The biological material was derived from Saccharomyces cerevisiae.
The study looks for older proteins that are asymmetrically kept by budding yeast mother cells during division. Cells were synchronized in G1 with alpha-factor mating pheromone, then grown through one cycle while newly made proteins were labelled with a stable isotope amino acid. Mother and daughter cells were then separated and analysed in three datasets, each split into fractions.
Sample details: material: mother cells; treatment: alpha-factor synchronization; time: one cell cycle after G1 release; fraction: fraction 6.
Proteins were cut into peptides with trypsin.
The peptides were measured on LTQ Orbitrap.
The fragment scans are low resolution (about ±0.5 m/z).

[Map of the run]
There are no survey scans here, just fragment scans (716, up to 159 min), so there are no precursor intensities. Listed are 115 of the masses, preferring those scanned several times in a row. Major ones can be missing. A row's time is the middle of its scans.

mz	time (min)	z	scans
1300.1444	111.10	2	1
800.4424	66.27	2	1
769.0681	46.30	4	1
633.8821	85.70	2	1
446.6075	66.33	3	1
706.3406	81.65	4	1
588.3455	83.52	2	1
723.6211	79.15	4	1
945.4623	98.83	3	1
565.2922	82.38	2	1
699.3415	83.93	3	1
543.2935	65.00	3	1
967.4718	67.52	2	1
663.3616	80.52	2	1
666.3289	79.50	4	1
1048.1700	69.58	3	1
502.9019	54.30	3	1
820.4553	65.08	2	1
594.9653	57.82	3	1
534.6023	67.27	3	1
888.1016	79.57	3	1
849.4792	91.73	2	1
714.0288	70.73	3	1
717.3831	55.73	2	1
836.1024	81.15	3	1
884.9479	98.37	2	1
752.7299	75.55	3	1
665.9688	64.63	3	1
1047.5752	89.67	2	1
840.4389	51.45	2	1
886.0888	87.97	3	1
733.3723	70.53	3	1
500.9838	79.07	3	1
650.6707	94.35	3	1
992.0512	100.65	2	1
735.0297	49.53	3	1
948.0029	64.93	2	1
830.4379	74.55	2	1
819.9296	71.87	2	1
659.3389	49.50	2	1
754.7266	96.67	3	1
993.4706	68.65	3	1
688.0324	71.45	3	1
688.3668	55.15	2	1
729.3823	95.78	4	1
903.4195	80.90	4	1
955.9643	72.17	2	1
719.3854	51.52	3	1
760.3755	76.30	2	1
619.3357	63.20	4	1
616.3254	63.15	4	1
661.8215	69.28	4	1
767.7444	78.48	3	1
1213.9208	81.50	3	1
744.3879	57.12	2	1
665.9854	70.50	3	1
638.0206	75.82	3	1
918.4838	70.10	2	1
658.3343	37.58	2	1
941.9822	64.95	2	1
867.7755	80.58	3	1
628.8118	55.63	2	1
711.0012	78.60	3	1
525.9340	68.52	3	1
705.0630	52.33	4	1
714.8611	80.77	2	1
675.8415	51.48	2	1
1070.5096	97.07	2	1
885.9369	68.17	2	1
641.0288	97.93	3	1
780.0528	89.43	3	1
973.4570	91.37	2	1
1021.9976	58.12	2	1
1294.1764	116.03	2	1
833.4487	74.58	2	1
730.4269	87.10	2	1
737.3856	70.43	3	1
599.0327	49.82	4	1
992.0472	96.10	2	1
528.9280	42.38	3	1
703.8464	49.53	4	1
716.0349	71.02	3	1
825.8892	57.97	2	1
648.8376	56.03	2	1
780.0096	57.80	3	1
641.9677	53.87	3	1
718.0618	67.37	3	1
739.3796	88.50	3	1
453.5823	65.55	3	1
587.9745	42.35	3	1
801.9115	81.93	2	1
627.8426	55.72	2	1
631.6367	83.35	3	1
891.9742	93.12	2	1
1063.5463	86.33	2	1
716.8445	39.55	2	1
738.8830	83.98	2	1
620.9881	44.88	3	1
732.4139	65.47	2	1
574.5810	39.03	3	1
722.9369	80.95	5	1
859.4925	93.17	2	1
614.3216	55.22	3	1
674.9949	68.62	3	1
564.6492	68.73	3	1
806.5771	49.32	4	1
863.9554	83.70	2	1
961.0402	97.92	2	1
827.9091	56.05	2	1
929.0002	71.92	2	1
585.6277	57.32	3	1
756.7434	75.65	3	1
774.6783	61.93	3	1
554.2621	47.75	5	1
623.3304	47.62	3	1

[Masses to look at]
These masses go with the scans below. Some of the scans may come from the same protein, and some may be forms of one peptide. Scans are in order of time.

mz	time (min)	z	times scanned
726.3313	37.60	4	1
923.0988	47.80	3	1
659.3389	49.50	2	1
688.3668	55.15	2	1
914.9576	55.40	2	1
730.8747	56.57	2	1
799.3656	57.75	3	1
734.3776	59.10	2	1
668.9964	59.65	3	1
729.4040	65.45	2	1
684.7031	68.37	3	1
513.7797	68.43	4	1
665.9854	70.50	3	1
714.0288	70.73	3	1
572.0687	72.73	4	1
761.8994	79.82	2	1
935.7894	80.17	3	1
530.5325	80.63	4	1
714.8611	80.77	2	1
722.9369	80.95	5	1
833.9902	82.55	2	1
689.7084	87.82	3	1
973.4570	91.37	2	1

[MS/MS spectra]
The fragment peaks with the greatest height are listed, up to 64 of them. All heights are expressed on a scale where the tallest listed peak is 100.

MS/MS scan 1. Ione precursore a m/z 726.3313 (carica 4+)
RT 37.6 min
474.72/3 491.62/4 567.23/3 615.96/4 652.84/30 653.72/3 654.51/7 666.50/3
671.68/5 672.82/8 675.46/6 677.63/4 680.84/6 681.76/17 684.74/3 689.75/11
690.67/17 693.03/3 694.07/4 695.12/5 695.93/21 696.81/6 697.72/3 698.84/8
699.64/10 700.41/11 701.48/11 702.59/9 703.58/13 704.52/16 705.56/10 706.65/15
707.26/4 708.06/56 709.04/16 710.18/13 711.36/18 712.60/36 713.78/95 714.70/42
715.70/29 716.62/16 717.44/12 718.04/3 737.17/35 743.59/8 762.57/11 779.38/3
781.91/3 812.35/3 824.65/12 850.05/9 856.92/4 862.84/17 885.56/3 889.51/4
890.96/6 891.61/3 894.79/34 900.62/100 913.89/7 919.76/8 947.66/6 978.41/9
Shortlist:
* HASVSHNSQGPQNQPEQEGQSDQDIGK	probable
Protein: Autophagy-related protein 13 (ATG13, Q06628)
Assigned peaks:
b25^3+ or y16^2+: 900.62
b14^2+: 737.17
b18^3+: 652.84
b23^3+: 824.65
b16^2+: 850.05
b18^2+ or y18^2+: 978.41
b13^2+: 672.82
y6: 675.46

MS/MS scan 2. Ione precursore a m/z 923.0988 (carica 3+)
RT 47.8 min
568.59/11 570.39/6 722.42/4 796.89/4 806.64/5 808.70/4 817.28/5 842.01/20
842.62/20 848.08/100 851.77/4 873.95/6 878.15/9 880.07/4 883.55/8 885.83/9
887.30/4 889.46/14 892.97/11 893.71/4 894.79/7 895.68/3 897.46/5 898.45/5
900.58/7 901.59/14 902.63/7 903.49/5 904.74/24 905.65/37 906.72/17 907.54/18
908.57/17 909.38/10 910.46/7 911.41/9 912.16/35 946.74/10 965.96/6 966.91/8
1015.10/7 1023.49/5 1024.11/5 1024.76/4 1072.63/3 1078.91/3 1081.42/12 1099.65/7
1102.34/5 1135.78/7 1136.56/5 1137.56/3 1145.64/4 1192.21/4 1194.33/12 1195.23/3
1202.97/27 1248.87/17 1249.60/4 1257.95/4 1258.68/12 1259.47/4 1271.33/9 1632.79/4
Shortlist:
* IIHNEDDNNSHVEDSQNHVNAIPR	confident
Protein: F-box protein YLR352W (YLR352W, Q06479)
Assigned peaks:
y22^3+: 848.08
y21^2+: 1202.97
b22^2+: 1248.87
y19^2+: 1081.42
y15^3+ or y10^2+: 568.59
y23^3+: 885.83
y22^2+: 1271.33
y10: 1135.78
b19^2+: 1099.65
y5: 570.39
y17^2+: 965.96
y7: 806.64
y18^2+: 1023.49
b6: 722.42
b21^2+: 1192.21
y20^2+: 1145.64
b14: 1632.79

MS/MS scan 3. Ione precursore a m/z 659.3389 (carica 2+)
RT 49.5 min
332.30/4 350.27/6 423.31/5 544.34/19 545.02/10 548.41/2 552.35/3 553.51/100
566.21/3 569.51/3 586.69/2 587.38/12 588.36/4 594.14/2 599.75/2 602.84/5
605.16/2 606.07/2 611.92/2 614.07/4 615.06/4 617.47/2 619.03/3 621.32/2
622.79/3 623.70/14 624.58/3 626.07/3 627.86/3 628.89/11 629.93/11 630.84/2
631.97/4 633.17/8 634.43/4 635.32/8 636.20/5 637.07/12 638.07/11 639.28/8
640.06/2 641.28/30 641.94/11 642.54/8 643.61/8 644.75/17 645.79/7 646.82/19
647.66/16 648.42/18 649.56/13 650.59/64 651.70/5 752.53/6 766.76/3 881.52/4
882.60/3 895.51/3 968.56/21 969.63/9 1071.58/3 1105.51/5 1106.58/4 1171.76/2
Shortlist:
* IVHSETVEFEK	confident
Protein: Xylulose kinase (XKS1, P42826)
Assigned peaks:
y9^2+: 553.51
precursor-18^2+: 650.59
y8: 968.56
y9-18^2+: 544.34
y8 iso1: 969.63
y6: 752.53
b3: 350.27
y9: 1105.51
y10^2+: 602.84
y3: 423.31
y9 iso1: 1106.58
b3-18: 332.30
y7: 881.52
y4: 552.35
b8: 895.51
b5: 566.21
b10: 1171.76
b5-18: 548.41

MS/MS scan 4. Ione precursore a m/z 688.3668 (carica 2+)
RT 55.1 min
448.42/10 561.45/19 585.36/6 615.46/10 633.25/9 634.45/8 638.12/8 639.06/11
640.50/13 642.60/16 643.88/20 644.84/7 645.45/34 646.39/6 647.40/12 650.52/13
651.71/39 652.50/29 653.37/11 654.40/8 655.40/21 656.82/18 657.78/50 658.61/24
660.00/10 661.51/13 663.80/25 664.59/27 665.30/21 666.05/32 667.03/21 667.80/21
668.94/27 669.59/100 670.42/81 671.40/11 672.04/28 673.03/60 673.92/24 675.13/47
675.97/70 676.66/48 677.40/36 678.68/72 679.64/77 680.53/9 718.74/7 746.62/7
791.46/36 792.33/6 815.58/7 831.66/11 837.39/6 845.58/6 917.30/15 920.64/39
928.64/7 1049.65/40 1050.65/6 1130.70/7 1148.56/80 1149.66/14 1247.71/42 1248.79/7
Shortlist:
* KVVEETELMAAR	confident
Protein: Small ribosomal subunit protein mS23 (RSM25, P40496)
Assigned peaks:
y10: 1148.56
precursor-18^2+: 679.64
y11: 1247.71
y9: 1049.65
y8: 920.64
y7: 791.46
y5: 561.45
y10 iso1: 1149.66
y4: 448.42
b8: 928.64
b7: 815.58
y11 iso1: 1248.79
b5: 585.36
y7 iso1: 792.33
y9 iso1: 1050.65

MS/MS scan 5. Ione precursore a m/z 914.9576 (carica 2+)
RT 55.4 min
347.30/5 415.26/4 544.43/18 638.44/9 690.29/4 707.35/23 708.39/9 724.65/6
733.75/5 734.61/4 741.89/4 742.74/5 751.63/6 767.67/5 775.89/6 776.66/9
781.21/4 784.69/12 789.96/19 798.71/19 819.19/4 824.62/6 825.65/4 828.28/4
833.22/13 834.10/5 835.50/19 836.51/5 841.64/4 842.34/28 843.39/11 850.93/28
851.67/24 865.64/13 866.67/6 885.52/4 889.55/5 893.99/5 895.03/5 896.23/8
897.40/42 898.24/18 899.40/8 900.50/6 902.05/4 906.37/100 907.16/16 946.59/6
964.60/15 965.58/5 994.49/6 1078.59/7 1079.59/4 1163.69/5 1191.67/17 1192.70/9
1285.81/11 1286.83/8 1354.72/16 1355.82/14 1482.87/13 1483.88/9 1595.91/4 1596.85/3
Shortlist:
* REEEYKENLYQLSK	confident
Protein: Ribosome assembly factor MRT4 (MRT4, P33201)
Assigned peaks:
precursor-18^2+: 906.37
b5: 707.35
b6: 835.50
b12^2+: 798.71
b4: 544.43
b9: 1191.67
b10: 1354.72
b7: 964.60
b10 iso1: 1355.82
b11: 1482.87
y7: 865.64
y10: 1285.81
b11 iso1: 1483.88
y5: 638.44
b5 iso1: 708.39
b9 iso1: 1192.70
y10 iso1: 1286.83
b8: 1078.59
y8: 994.49
b7-18: 946.59
y6: 751.63
y7 iso1: 866.67
b7 iso1: 965.58
b6 iso1: 836.51
a9: 1163.69
y3: 347.30
b8 iso1: 1079.59
b5-17: 690.29
b3: 415.26
b12: 1595.91
b12 iso1: 1596.85

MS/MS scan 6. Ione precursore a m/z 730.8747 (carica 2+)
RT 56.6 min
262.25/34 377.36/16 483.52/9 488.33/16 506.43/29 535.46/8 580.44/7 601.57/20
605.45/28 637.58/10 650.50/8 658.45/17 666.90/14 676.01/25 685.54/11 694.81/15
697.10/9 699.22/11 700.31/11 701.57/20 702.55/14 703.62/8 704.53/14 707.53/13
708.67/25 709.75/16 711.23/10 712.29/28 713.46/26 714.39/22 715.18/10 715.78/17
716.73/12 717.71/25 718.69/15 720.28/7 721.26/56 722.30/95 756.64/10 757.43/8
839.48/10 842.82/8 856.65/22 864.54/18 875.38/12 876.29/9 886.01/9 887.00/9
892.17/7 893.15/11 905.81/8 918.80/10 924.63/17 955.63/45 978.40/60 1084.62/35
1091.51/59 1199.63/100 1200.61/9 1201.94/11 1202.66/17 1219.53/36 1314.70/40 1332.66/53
Shortlist:
* KLQINC[Carbamidomethyl]VVEDDK	confident
Protein: Elongation factor 1-beta (EFB1, P32471)
Assigned peaks:
b10: 1199.63
precursor-18^2+: 722.30
y8: 978.40
y9: 1091.51
y11: 1332.66
b8: 955.63
b11: 1314.70
y10: 1219.53
b9: 1084.62
y2: 262.25
y4: 506.43
y5: 605.45
b7: 856.65
y7: 864.54
y10-17: 1202.66
y4-18: 488.33
y3: 377.36
y11^2+: 666.90
y6: 704.53
b7-17: 839.48
b4: 483.52
b10 iso1: 1200.61
b5-17: 580.44

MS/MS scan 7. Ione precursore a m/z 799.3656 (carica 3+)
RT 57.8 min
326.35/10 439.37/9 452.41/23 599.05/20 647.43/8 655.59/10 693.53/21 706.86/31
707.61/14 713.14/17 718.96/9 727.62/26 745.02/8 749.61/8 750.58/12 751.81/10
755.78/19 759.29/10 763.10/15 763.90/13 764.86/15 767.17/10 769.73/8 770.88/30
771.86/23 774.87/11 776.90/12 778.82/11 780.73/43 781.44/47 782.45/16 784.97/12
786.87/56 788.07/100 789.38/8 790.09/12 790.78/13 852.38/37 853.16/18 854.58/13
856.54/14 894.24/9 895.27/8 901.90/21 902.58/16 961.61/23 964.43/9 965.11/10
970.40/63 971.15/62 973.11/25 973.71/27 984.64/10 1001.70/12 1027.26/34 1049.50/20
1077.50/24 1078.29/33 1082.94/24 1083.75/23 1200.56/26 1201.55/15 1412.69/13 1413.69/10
Shortlist:
* NQTIHVYKPDGC[Carbamidomethyl]ESEADFASK	confident
Protein: Phosphoadenosine phosphosulfate reductase (MET16, P18408)
Assigned peaks:
y17^2+: 970.40
y15^2+: 852.38
y18^2+: 1027.26
y13^2+: 706.86
y14^2+: 770.88
y11: 1200.56
b17^2+: 973.11
y19^2+: 1077.50
y4: 452.41
y16^2+: 901.90
b6: 693.53
b10^2+: 599.05
y11 iso1: 1201.55
b12^2+: 707.61
b7: 856.54
y13: 1412.69
y8: 854.58
b3-18: 326.35
b8: 984.64
y19^3+: 718.96
b4-18: 439.37
y17^3+: 647.43
y7-18: 749.61

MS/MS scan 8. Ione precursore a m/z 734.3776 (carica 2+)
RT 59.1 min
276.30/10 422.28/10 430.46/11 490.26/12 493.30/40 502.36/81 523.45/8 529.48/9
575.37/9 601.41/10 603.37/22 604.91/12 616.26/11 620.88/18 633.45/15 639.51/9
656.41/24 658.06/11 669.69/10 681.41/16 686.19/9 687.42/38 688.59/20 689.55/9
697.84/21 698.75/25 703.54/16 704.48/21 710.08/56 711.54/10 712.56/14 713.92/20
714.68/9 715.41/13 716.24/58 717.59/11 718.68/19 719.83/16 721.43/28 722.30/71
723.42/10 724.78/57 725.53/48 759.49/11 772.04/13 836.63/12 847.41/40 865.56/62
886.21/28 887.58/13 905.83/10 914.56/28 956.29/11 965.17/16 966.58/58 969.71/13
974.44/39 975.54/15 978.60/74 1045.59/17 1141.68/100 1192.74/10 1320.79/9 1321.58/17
Shortlist:
* GVAVYLEPHPEEK	confident
Protein: Ubiquitin carboxyl-terminal hydrolase 15 (UBP15, P50101)
Assigned peaks:
y9: 1141.68
y4: 502.36
y8: 978.60
y7: 865.56
b9: 966.58
precursor-18^2+: 725.53
y11^2+: 656.41
b6: 603.37
a7: 704.48
y10^2+: 620.88
b10-18: 1045.59
b11: 1192.74
y2: 276.30
y5: 639.51

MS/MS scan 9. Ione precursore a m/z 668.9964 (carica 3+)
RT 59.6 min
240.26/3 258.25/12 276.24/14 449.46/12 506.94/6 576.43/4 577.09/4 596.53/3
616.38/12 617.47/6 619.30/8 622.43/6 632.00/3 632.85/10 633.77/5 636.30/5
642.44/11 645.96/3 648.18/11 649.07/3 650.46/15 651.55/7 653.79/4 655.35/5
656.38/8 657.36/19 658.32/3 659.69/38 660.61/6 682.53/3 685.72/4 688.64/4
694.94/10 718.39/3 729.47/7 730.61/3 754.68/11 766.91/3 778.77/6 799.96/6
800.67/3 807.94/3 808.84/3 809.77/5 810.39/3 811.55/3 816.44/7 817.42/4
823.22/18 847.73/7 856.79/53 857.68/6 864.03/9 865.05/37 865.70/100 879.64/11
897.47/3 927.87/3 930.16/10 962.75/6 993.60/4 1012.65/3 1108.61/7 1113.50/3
Shortlist: no peptide assigned

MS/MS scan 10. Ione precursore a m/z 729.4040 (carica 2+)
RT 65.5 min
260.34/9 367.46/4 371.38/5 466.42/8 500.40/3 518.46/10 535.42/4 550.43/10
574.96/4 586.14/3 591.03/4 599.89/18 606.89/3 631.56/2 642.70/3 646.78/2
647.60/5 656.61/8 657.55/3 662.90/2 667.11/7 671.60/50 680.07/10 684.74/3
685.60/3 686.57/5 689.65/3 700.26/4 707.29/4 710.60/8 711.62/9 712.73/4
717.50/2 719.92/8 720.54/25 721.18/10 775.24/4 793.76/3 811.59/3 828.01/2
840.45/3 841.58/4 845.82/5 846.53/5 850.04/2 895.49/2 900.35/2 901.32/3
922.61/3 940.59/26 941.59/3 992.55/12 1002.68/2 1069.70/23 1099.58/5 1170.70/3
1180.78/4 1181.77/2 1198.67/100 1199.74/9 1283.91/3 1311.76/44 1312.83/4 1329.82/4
Shortlist:
* VPLRPFTEEEIK	confident
Protein: Damage-control phosphatase YMR027W (YMR027W, Q04371)
Assigned peaks:
b10: 1198.67
b11: 1311.76
b8: 940.59
precursor-18^2+: 720.54
b9: 1069.70
b10^2+: 599.89
y8: 992.55
y11^2+: 680.07
y4: 518.46
y2: 260.34
b10 iso1: 1199.74
b4: 466.42
b11^2+: 656.61
b6: 710.60
y3-18: 371.38
b10-18: 1180.78
y9^2+: 574.96
b11 iso1: 1312.83
b8-18: 922.61
a10: 1170.70
b7: 811.59
y4-18: 500.40
b8 iso1: 941.59
y7: 895.49

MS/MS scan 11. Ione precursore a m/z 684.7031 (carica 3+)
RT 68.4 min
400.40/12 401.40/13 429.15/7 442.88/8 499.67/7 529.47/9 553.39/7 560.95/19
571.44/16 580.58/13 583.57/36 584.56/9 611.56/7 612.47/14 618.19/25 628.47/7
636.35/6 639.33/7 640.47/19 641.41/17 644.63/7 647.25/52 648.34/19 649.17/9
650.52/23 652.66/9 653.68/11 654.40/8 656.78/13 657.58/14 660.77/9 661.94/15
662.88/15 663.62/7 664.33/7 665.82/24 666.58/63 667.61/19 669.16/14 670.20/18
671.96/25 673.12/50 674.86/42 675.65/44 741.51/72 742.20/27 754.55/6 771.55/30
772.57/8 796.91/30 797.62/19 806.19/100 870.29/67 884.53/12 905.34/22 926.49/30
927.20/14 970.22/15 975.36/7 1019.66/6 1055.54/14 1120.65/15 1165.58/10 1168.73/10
Shortlist:
* ISLKEPEEEIINQERPK	confident
Protein: Uncharacterized protein YNL050C (YNL050C, P53952)
Assigned peaks:
y13^2+: 806.19
y12^2+: 741.51
y14^2+: 870.29
y16^3+: 647.25
b8 or y15^2+: 926.49
y6: 771.55
b6-18: 650.52
b15^2+: 905.34
y5-17 or a6: 640.47
b7: 797.62
b5: 571.44
y16^2+: 970.22
b9: 1055.54
y5: 657.58
y14^3+: 580.58
y7: 884.53
y3: 400.40
b10: 1168.73
y4: 529.47
y6 iso1: 772.57
y7^2+: 442.88
y8^2+: 499.67
y10^2+: 628.47
b5-18: 553.39
y5-18: 639.33
y6-17: 754.55
b16^3+: 636.35

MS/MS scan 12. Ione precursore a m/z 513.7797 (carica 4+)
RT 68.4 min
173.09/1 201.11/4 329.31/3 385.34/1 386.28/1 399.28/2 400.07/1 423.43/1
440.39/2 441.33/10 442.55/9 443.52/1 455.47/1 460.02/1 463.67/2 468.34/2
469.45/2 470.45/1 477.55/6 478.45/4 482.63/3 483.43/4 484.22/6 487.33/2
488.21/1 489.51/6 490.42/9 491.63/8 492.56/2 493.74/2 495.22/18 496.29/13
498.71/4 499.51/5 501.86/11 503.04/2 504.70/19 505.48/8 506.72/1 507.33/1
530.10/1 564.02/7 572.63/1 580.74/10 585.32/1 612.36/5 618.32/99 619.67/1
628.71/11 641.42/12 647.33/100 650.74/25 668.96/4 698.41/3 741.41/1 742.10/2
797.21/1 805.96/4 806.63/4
The same neutral mass as scan 11, in a different charge state and at about the same time. The peaks in common include that scan's y8^2+, y10^2+, y13^2+, y14^3+ and y16^3+.
Shortlist:
* ISLKEPEEEIINQERPK	confident
Protein: Uncharacterized protein YNL050C (YNL050C, P53952)
Assigned peaks:
y16^3+: 647.33
y15^3+: 618.32
b11^2+: 641.42
y10^2+: 628.71
y14^3+: 580.74
y8-18^2+: 490.42
y9^2+: 564.02
y8^2+: 499.51
b2: 201.11
y13^2+: 805.96
b12^2+: 698.41
y5^2+: 329.31
b7^2+: 399.28
b8^2+: 463.67

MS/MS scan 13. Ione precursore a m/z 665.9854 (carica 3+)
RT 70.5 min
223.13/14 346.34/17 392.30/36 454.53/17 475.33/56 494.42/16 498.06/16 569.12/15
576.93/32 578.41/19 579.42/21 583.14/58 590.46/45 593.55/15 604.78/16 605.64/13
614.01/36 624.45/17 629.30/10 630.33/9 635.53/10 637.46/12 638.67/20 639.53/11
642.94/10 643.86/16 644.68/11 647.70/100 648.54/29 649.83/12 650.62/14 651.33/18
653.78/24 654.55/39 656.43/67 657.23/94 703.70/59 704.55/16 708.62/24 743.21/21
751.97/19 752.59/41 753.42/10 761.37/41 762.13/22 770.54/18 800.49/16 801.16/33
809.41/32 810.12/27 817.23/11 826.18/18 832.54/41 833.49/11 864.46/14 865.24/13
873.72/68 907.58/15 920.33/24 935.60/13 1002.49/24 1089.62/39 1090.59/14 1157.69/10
Shortlist:
* SYKDYIHSGLELDEGNR	confident
Protein: Saccharolysin (PRD1, P25375)
Assigned peaks:
b11^2+: 647.70
b5: 657.23
y15^2+: 873.72
y6 or b12^2+: 703.70
b10^2+: 583.14
y4: 475.33
y5: 590.46
y7: 832.54
b13^2+: 761.37
y10: 1089.62
y11^2+: 614.01
y14^2+: 809.41
y9: 1002.49
y13^2+: 751.97
b6: 770.54
b14^2+: 826.18
y3: 346.34
b7^2+: 454.53
b8^2+: 498.06
b4: 494.42
b7: 907.58
a2: 223.13
y10 iso1: 1090.59
y7 iso1: 833.49

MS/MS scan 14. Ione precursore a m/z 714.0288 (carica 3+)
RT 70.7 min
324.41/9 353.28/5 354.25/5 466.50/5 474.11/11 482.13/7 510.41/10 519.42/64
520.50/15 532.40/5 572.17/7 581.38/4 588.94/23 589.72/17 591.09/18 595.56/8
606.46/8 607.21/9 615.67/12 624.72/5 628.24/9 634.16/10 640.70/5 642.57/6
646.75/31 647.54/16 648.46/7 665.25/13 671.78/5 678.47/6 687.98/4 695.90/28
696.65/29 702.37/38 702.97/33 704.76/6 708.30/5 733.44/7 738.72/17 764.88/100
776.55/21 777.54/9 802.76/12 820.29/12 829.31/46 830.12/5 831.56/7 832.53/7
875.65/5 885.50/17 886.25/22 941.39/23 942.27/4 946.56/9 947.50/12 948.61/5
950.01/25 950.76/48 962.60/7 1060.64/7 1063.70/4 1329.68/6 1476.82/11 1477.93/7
Shortlist:
* QIELEHVDITSVEKPSC[Carbamidomethyl]R	confident
Protein: Kelch repeat-containing protein 3 (KEL3, Q08979)
Assigned peaks:
y13^2+: 764.88
y4: 519.42
y14^2+: 829.31
y11^2+: 646.75
y12^2+: 695.90
y16^2+: 950.01
y10^2+: 588.94
y6: 776.55
y15^3+: 591.09
y15^2+: 885.50
b13-18^2+: 738.72
y4 iso1: 520.50
b8-17: 947.50
b14-18^2+: 802.76
y13^3+: 510.41
y5^2+: 324.41
b8-18: 946.56
y6 iso1: 777.54
b5-18: 595.56
y8^2+: 482.13
b7-17: 832.53
b7-18: 831.56
y8: 962.60
b9-17: 1060.64
b6-17: 733.44
b8-17 iso1: 948.61
y9^2+: 532.40
b3-18: 353.28
precursor-18^3+: 708.30
b4-18: 466.50
y17^3+: 671.78
y7: 875.65
y9: 1063.70

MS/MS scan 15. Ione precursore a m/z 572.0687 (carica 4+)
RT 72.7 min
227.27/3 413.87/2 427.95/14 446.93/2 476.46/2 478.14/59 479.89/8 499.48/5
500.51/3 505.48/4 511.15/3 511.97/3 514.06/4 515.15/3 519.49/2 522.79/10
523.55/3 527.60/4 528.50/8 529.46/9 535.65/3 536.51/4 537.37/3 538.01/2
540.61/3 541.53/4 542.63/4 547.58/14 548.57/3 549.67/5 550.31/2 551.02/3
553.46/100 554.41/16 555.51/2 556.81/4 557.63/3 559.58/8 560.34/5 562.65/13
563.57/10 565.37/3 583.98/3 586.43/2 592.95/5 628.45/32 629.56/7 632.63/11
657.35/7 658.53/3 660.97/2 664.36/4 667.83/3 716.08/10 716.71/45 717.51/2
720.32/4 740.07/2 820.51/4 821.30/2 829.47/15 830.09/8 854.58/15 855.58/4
Shortlist:
* K[Label:13C(6)]PILAVPEPALADTHSEEISR[Label:13C(6)]	confident
Protein: Nucleoside transporter FUN26 (FUN26, P31381)
Assigned peaks:
y15^3+: 553.46
y13^3+: 478.14
y13^2+: 716.71
b6: 628.45
b8: 854.58
y15^2+: 829.47
b8^2+: 427.95
y11^2+: 632.63
b5: 529.46
b11-18^2+: 559.58
b6 iso1: 629.56
b8 iso1: 855.58
b10^2+: 511.97

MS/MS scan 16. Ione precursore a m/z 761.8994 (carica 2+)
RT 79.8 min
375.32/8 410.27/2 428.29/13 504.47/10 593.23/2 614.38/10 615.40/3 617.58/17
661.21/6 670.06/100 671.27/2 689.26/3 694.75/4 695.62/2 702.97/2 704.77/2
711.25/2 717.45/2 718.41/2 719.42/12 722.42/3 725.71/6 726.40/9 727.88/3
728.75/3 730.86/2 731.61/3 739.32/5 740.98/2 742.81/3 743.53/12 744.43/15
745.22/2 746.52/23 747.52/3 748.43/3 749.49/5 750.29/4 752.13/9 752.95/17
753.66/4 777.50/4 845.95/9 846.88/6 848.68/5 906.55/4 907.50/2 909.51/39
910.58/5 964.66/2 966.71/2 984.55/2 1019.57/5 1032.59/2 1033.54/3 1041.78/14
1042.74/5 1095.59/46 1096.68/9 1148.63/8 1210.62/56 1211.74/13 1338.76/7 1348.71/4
Shortlist:
* AIKDWYEIESIR	confident
Protein: Uncharacterized peptidase YFR006W (YFR006W, P43590)
Assigned peaks:
y10^2+: 670.06
y9: 1210.62
y8: 1095.59
y7: 909.51
y6: 746.52
precursor-18^2+: 752.95
y5: 617.58
b4: 428.29
y9 iso1: 1211.74
b5: 614.38
y4: 504.47
y11^2+: 726.40
y8 iso1: 1096.68
b9: 1148.63
y3: 375.32
y10: 1338.76
b8: 1019.57
a6: 749.49
y7 iso1: 910.58
b7: 906.55
b11: 1348.71
b6: 777.50
y6 iso1: 747.52
b5 iso1: 615.40
b7 iso1: 907.50
b4-18: 410.27

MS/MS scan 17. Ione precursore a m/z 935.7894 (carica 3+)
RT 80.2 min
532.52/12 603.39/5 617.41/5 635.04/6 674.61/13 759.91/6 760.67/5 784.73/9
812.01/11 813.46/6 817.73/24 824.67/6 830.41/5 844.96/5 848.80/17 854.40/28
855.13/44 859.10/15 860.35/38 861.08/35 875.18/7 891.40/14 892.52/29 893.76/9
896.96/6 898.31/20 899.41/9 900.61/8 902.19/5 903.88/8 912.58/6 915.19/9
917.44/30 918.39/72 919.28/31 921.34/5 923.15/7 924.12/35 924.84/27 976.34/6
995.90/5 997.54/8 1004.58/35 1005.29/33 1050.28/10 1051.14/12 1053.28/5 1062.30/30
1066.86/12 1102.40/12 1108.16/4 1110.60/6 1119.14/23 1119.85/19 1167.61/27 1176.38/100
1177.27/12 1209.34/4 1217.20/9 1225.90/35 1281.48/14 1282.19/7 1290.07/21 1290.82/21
Shortlist:
* LLEVNNDGDSTEHITGLHWASINNR	confident
Protein: Palmitoyltransferase AKR1 (AKR1, P39010)
Assigned peaks:
y21^2+: 1176.38
y16^2+: 918.39
b8: 855.13
y7: 860.35
y22^2+: 1225.90
y18^2+: 1004.58
y19^2+: 1062.30
y10: 1167.61
y20^2+: 1119.14
y23^2+: 1290.07
y24^3+: 898.31
b16^2+: 848.80
b20^2+: 1102.40
b19^2+: 1066.86
y8: 997.54
y15^2+: 875.18
y13^2+: 759.91
y14^2+: 824.67
y9: 1110.60
y5: 603.39

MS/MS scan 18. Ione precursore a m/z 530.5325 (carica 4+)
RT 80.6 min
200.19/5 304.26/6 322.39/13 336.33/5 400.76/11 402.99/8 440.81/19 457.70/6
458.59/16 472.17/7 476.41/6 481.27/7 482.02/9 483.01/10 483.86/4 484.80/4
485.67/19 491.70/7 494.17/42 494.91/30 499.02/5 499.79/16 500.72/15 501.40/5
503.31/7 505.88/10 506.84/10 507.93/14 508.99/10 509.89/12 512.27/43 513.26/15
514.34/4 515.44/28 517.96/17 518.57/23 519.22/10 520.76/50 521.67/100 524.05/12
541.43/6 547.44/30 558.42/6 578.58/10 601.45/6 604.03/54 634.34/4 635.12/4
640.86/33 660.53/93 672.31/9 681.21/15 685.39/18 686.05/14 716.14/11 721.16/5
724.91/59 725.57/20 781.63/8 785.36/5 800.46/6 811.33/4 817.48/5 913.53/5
Shortlist:
* AKPFNIEIIEVDC[Carbamidomethyl]SDIKK	confident
Protein: Glycine dehydrogenase (decarboxylating), mitochondrial (GCV2, P49095)
Assigned peaks:
y13^3+: 521.67
y11^2+: 660.53
y12^2+: 724.91
y10^2+: 604.03
y16^3+: 640.86
y9^2+: 547.44
y11^3+: 440.81
b12^2+: 685.39
b7^2+: 400.76
b10^2+: 578.58
y8^2+: 483.01
y13^2+: 781.63
y10^3+: 402.99
y4: 503.31
b5: 558.42
b7: 800.46
b6^2+: 336.33
b2: 200.19
b8: 913.53

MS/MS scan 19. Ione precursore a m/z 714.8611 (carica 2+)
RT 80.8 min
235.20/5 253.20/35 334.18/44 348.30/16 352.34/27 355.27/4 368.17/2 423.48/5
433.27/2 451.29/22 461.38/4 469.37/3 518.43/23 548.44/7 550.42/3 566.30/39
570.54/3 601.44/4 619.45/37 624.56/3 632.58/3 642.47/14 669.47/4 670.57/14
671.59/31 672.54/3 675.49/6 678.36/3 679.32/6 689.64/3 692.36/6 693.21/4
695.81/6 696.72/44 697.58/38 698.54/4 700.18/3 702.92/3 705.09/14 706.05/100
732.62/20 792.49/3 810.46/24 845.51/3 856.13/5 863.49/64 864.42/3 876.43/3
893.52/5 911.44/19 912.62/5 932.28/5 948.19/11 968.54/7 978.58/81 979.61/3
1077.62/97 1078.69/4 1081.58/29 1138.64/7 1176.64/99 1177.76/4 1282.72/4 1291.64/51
Shortlist:
* HDVVDMITGIGGSK	confident
Protein: Glycine dehydrogenase (decarboxylating), mitochondrial (GCV2, P49095)
Assigned peaks:
precursor-18^2+: 706.05
y12: 1176.64
y11: 1077.62
y10: 978.58
y9: 863.49
y13: 1291.64
b3-18: 334.18
b5: 566.30
y7: 619.45
b2: 253.20
b10: 1081.58
b3: 352.34
b7: 810.46
y6: 518.43
b4: 451.29
y8: 732.62
b8: 911.44
y4: 348.30
b11: 1138.64
b5-18: 548.44
b9: 968.54
b6-18: 679.32
b8-18: 893.52
b8 iso1: 912.62
b2-18: 235.20
y5: 461.38
b13: 1282.72
a6: 669.47
y11 iso1: 1078.69
y7-18: 601.44
b7-18: 792.49
y9-18: 845.51
y9 iso1: 864.42
y10 iso1: 979.61
b4-18: 433.27

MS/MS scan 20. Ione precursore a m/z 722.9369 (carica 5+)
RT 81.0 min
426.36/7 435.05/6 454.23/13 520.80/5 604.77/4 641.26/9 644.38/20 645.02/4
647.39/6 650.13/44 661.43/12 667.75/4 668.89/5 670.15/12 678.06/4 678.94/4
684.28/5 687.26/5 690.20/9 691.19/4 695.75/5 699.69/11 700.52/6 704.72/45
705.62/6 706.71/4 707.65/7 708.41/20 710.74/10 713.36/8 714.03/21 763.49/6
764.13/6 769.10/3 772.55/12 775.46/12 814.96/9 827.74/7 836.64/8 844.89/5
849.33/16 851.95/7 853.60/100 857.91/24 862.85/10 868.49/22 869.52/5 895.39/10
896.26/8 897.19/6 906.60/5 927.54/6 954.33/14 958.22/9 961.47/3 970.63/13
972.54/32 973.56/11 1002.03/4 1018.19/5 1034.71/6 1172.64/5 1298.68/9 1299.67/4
Shortlist:
* SLGNHVMGMIEDDHSTSQQQQPLDFTSEHTLK	probable
Protein: Protein SLA2 (SLA2, P33338)
Assigned peaks:
y22^3+: 857.91
y11^2+: 644.38
y12^2+: 708.41
b18^2+: 970.63
b21^3+: 775.46
y13^2+: 772.55
b16^2+: 862.85
y21^3+: 814.96
b19^3+: 690.20
y25^3+: 958.22
b9: 927.54
y10-18: 1172.64
b17^2+: 906.60
b10^2+: 520.80

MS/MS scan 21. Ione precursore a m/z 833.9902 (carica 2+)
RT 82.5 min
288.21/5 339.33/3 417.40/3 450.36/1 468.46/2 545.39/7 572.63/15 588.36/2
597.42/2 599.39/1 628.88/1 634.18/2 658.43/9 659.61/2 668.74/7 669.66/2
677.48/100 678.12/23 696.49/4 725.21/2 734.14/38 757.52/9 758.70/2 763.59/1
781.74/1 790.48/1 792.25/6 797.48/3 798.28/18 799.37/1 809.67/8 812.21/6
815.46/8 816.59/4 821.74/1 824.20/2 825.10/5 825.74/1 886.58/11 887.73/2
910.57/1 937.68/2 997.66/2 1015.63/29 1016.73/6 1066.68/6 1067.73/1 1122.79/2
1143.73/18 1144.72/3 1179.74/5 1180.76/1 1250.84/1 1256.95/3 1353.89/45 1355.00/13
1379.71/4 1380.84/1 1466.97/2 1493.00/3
Shortlist:
* TVIPIKEEVLQEIR	possible
* TVIPLKEEVLQEIR	possible
Mass alone cannot separate the I and L versions.
Protein: Protein ASG7 (ASG7, P46993)
Assigned peaks under the best match:
y11^2+: 677.48
y11: 1353.89
y12^2+: 734.14
y8: 1015.63
y9: 1143.73
y9^2+: 572.63
y11 iso1: 1355.00
y7: 886.58
y5: 658.43
y6: 757.52
y4: 545.39
y8 iso1: 1016.73
precursor-18^2+: 825.10
y2: 288.21
b12: 1379.71
y9 iso1: 1144.72
y3: 417.40
b13: 1493.00
y8-18: 997.66
b10: 1122.79
y5 iso1: 659.61
y6 iso1: 758.70
y7 iso1: 887.73
b8: 910.57
b7-18: 763.59
b11: 1250.84
b12 iso1: 1380.84

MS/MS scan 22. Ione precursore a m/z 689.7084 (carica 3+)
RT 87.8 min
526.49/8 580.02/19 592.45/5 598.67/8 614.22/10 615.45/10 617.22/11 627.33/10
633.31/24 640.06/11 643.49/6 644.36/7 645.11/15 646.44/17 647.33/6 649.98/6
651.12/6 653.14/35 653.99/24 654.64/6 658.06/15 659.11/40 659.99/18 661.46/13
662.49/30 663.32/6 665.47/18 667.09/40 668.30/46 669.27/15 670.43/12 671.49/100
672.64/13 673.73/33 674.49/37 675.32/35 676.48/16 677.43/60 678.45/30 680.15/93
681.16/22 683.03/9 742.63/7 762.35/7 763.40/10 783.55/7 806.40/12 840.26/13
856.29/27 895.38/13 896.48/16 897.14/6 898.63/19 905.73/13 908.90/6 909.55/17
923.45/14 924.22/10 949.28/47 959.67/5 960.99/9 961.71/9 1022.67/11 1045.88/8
Shortlist:
* GLSVVKPLDIFDQEHIEK	confident
Protein: Inhibitory regulator protein IRA1 (IRA1, P18963)
Assigned peaks:
y16^2+: 949.28
y14^2+: 856.29
y9^2+: 580.02
y7: 898.63
b9: 909.55
b16^2+ or y15-18^2+: 896.48
y15^2+: 905.73
b15^2+: 840.26
y13^2+: 806.40
b10: 1022.67
b17^2+: 960.99
y4: 526.49
y12^2+: 742.63
y6: 783.55

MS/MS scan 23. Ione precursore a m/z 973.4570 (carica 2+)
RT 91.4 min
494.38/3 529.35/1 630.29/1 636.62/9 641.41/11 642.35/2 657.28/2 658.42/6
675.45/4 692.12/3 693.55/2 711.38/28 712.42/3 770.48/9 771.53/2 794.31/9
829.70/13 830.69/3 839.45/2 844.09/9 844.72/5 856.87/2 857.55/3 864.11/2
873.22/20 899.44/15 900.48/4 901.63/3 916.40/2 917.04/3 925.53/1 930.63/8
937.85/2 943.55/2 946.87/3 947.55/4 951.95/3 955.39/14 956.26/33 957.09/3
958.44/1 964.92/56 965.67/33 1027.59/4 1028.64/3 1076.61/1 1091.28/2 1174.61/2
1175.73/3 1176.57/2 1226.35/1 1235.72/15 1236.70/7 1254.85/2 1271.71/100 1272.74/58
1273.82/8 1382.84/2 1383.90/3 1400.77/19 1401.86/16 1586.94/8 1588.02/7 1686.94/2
Shortlist:
* NSSAWEPFKEEFFTAR	confident
Protein: Mitochondrial inner membrane i-AAA protease supercomplex subunit MGR3 (MGR3, Q04472)
Assigned peaks:
y10: 1271.71
y10 iso1: 1272.74
precursor-18^2+: 964.92
y14^2+: 873.22
y11: 1400.77
y11 iso1: 1401.86
y7: 899.44
y13^2+: 829.70
y5: 641.41
y6: 770.48
y12^2+: 794.31
y10^2+: 636.62
y12: 1586.94
y12 iso1: 1588.02
b6-17: 658.42
b6: 675.45
y8: 1027.59
y7 iso1: 900.48
y8 iso1: 1028.64
y4: 494.38
y9: 1174.61
y5 iso1: 642.35
y6 iso1: 771.53

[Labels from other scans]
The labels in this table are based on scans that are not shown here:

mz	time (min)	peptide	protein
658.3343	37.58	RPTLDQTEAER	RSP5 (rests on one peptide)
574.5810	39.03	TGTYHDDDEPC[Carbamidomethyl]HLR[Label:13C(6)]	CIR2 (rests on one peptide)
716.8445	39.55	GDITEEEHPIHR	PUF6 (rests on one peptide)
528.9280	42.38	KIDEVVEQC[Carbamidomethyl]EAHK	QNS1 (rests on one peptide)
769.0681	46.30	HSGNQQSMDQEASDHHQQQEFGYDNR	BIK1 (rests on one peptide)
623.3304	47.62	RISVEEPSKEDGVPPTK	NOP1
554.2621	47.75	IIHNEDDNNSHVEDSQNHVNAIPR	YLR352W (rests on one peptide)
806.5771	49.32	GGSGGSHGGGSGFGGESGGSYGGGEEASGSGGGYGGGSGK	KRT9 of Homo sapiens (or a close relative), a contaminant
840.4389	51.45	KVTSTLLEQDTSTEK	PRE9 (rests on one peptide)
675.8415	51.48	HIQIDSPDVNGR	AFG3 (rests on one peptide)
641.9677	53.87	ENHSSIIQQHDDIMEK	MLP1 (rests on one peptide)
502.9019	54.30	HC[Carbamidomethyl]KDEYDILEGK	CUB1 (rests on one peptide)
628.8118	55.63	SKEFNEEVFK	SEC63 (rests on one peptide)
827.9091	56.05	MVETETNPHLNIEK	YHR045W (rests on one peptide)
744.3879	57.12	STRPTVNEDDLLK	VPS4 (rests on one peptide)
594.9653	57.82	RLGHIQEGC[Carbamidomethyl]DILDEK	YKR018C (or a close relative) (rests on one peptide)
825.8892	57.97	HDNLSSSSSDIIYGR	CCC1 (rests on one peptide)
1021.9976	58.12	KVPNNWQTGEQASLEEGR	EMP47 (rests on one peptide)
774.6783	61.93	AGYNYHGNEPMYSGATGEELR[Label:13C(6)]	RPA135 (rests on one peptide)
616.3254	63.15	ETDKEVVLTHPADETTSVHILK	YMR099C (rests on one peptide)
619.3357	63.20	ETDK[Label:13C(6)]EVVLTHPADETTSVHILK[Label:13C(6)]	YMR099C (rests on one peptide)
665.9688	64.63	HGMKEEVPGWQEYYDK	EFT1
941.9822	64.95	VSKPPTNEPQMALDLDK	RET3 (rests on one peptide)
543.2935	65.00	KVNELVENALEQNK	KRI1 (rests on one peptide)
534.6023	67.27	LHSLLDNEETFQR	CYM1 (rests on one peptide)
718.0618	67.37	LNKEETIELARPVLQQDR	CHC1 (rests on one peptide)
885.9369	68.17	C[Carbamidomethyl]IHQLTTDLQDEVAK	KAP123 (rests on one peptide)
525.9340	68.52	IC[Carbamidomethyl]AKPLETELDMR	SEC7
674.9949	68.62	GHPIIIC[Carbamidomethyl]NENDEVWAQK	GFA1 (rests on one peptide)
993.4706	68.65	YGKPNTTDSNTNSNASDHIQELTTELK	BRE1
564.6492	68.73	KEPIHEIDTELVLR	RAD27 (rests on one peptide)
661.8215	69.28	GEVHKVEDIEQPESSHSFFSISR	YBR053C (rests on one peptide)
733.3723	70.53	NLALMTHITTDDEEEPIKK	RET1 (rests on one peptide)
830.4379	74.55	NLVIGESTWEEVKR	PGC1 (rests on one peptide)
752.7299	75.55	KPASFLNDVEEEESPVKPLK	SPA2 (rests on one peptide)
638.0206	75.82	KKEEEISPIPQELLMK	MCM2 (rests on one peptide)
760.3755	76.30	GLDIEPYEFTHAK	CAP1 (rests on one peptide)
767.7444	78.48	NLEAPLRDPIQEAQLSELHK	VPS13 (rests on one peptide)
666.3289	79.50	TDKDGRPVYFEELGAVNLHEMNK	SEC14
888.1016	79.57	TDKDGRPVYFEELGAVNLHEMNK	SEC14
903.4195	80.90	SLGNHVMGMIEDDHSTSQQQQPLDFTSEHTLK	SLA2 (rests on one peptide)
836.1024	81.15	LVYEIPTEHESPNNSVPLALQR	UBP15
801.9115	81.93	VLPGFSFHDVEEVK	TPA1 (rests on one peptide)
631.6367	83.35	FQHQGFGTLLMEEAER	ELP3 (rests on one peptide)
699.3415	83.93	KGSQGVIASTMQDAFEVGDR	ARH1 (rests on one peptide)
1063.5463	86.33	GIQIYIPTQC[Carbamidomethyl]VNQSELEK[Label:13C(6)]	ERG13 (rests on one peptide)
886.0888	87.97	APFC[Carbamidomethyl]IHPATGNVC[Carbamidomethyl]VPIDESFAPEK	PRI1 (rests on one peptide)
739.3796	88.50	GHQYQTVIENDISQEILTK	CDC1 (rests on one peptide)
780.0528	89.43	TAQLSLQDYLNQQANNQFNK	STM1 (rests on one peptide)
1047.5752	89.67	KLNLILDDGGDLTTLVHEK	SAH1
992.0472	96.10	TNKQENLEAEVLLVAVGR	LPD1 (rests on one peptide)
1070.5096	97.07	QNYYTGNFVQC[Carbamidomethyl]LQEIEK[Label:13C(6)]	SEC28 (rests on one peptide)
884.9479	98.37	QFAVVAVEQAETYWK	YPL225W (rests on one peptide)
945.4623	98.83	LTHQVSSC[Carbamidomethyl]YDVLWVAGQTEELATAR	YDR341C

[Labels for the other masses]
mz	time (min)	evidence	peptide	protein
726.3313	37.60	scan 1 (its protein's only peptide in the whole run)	HASVSHNSQGPQNQPEQEGQSDQDIGK	ATG13 (rests on one peptide)
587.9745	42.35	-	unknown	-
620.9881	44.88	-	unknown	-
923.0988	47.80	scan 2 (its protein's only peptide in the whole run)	IIHNEDDNNSHVEDSQNHVNAIPR	YLR352W (rests on one peptide)
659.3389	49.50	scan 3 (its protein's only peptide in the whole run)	IVHSETVEFEK	XKS1 (rests on one peptide)
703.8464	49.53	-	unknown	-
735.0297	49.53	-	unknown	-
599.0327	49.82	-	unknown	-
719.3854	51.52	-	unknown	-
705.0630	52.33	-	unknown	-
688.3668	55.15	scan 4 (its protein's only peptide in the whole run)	KVVEETELMAAR	RSM25 (rests on one peptide)
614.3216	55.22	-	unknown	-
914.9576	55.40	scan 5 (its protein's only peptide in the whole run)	REEEYKENLYQLSK	MRT4 (rests on one peptide)
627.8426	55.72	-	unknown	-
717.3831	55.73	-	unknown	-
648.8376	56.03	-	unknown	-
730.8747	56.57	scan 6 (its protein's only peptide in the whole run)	KLQINC[Carbamidomethyl]VVEDDK	EFB1 (rests on one peptide)
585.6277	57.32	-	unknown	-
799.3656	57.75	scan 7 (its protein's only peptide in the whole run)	NQTIHVYKPDGC[Carbamidomethyl]ESEADFASK	MET16 (rests on one peptide)
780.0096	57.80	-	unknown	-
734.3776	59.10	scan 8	GVAVYLEPHPEEK	UBP15
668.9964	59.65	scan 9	unknown	-
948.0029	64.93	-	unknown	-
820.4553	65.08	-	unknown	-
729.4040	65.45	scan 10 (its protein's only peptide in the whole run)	VPLRPFTEEEIK	YMR027W (rests on one peptide)
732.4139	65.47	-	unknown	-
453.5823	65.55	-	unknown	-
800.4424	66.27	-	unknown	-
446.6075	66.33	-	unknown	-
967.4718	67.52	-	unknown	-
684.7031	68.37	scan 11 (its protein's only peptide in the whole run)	ISLKEPEEEIINQERPK	YNL050C (rests on one peptide)
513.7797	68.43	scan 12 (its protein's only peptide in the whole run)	ISLKEPEEEIINQERPK	YNL050C (rests on one peptide)
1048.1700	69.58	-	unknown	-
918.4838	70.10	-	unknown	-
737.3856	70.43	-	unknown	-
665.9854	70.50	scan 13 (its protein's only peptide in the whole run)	SYKDYIHSGLELDEGNR	PRD1 (rests on one peptide)
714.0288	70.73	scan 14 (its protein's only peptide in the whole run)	QIELEHVDITSVEKPSC[Carbamidomethyl]R	KEL3 (rests on one peptide)
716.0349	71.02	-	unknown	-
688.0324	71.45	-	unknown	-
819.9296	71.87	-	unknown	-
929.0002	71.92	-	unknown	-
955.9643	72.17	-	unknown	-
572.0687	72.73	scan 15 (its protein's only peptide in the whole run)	K[Label:13C(6)]PILAVPEPALADTHSEEISR[Label:13C(6)]	FUN26 (rests on one peptide)
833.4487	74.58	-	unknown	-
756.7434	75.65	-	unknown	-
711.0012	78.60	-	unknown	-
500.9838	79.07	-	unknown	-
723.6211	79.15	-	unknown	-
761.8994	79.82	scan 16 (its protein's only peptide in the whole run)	AIKDWYEIESIR	YFR006W (rests on one peptide)
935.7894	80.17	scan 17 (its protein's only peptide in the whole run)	LLEVNNDGDSTEHITGLHWASINNR	AKR1 (rests on one peptide)
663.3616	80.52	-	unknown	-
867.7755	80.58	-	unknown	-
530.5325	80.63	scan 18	AKPFNIEIIEVDC[Carbamidomethyl]SDIKK	GCV2
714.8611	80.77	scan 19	HDVVDMITGIGGSK	GCV2
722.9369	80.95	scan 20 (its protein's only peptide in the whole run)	SLGNHVMGMIEDDHSTSQQQQPLDFTSEHTLK	SLA2 (rests on one peptide)
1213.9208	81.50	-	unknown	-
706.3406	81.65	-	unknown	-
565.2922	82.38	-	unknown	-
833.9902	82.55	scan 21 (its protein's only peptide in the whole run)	TVIPIKEEVLQEIR (I or L uncertain)	ASG7 (rests on one peptide)
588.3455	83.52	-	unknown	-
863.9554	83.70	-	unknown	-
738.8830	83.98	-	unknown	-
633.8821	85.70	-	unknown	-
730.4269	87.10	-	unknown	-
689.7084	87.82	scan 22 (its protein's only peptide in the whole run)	GLSVVKPLDIFDQEHIEK	IRA1 (rests on one peptide)
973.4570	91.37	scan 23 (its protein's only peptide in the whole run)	NSSAWEPFKEEFFTAR	MGR3 (rests on one peptide)
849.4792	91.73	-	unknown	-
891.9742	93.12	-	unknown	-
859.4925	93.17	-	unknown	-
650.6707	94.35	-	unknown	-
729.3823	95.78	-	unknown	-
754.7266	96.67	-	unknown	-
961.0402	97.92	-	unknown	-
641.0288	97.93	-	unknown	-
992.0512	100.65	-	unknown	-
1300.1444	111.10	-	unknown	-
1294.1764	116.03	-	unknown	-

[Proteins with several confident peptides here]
- Scans 18 and 19: 2 peptides of Glycine dehydrogenase (decarboxylating), mitochondrial (GCV2, P49095). These scans cover residues 247-264 and 802-815 of its 1034 residues.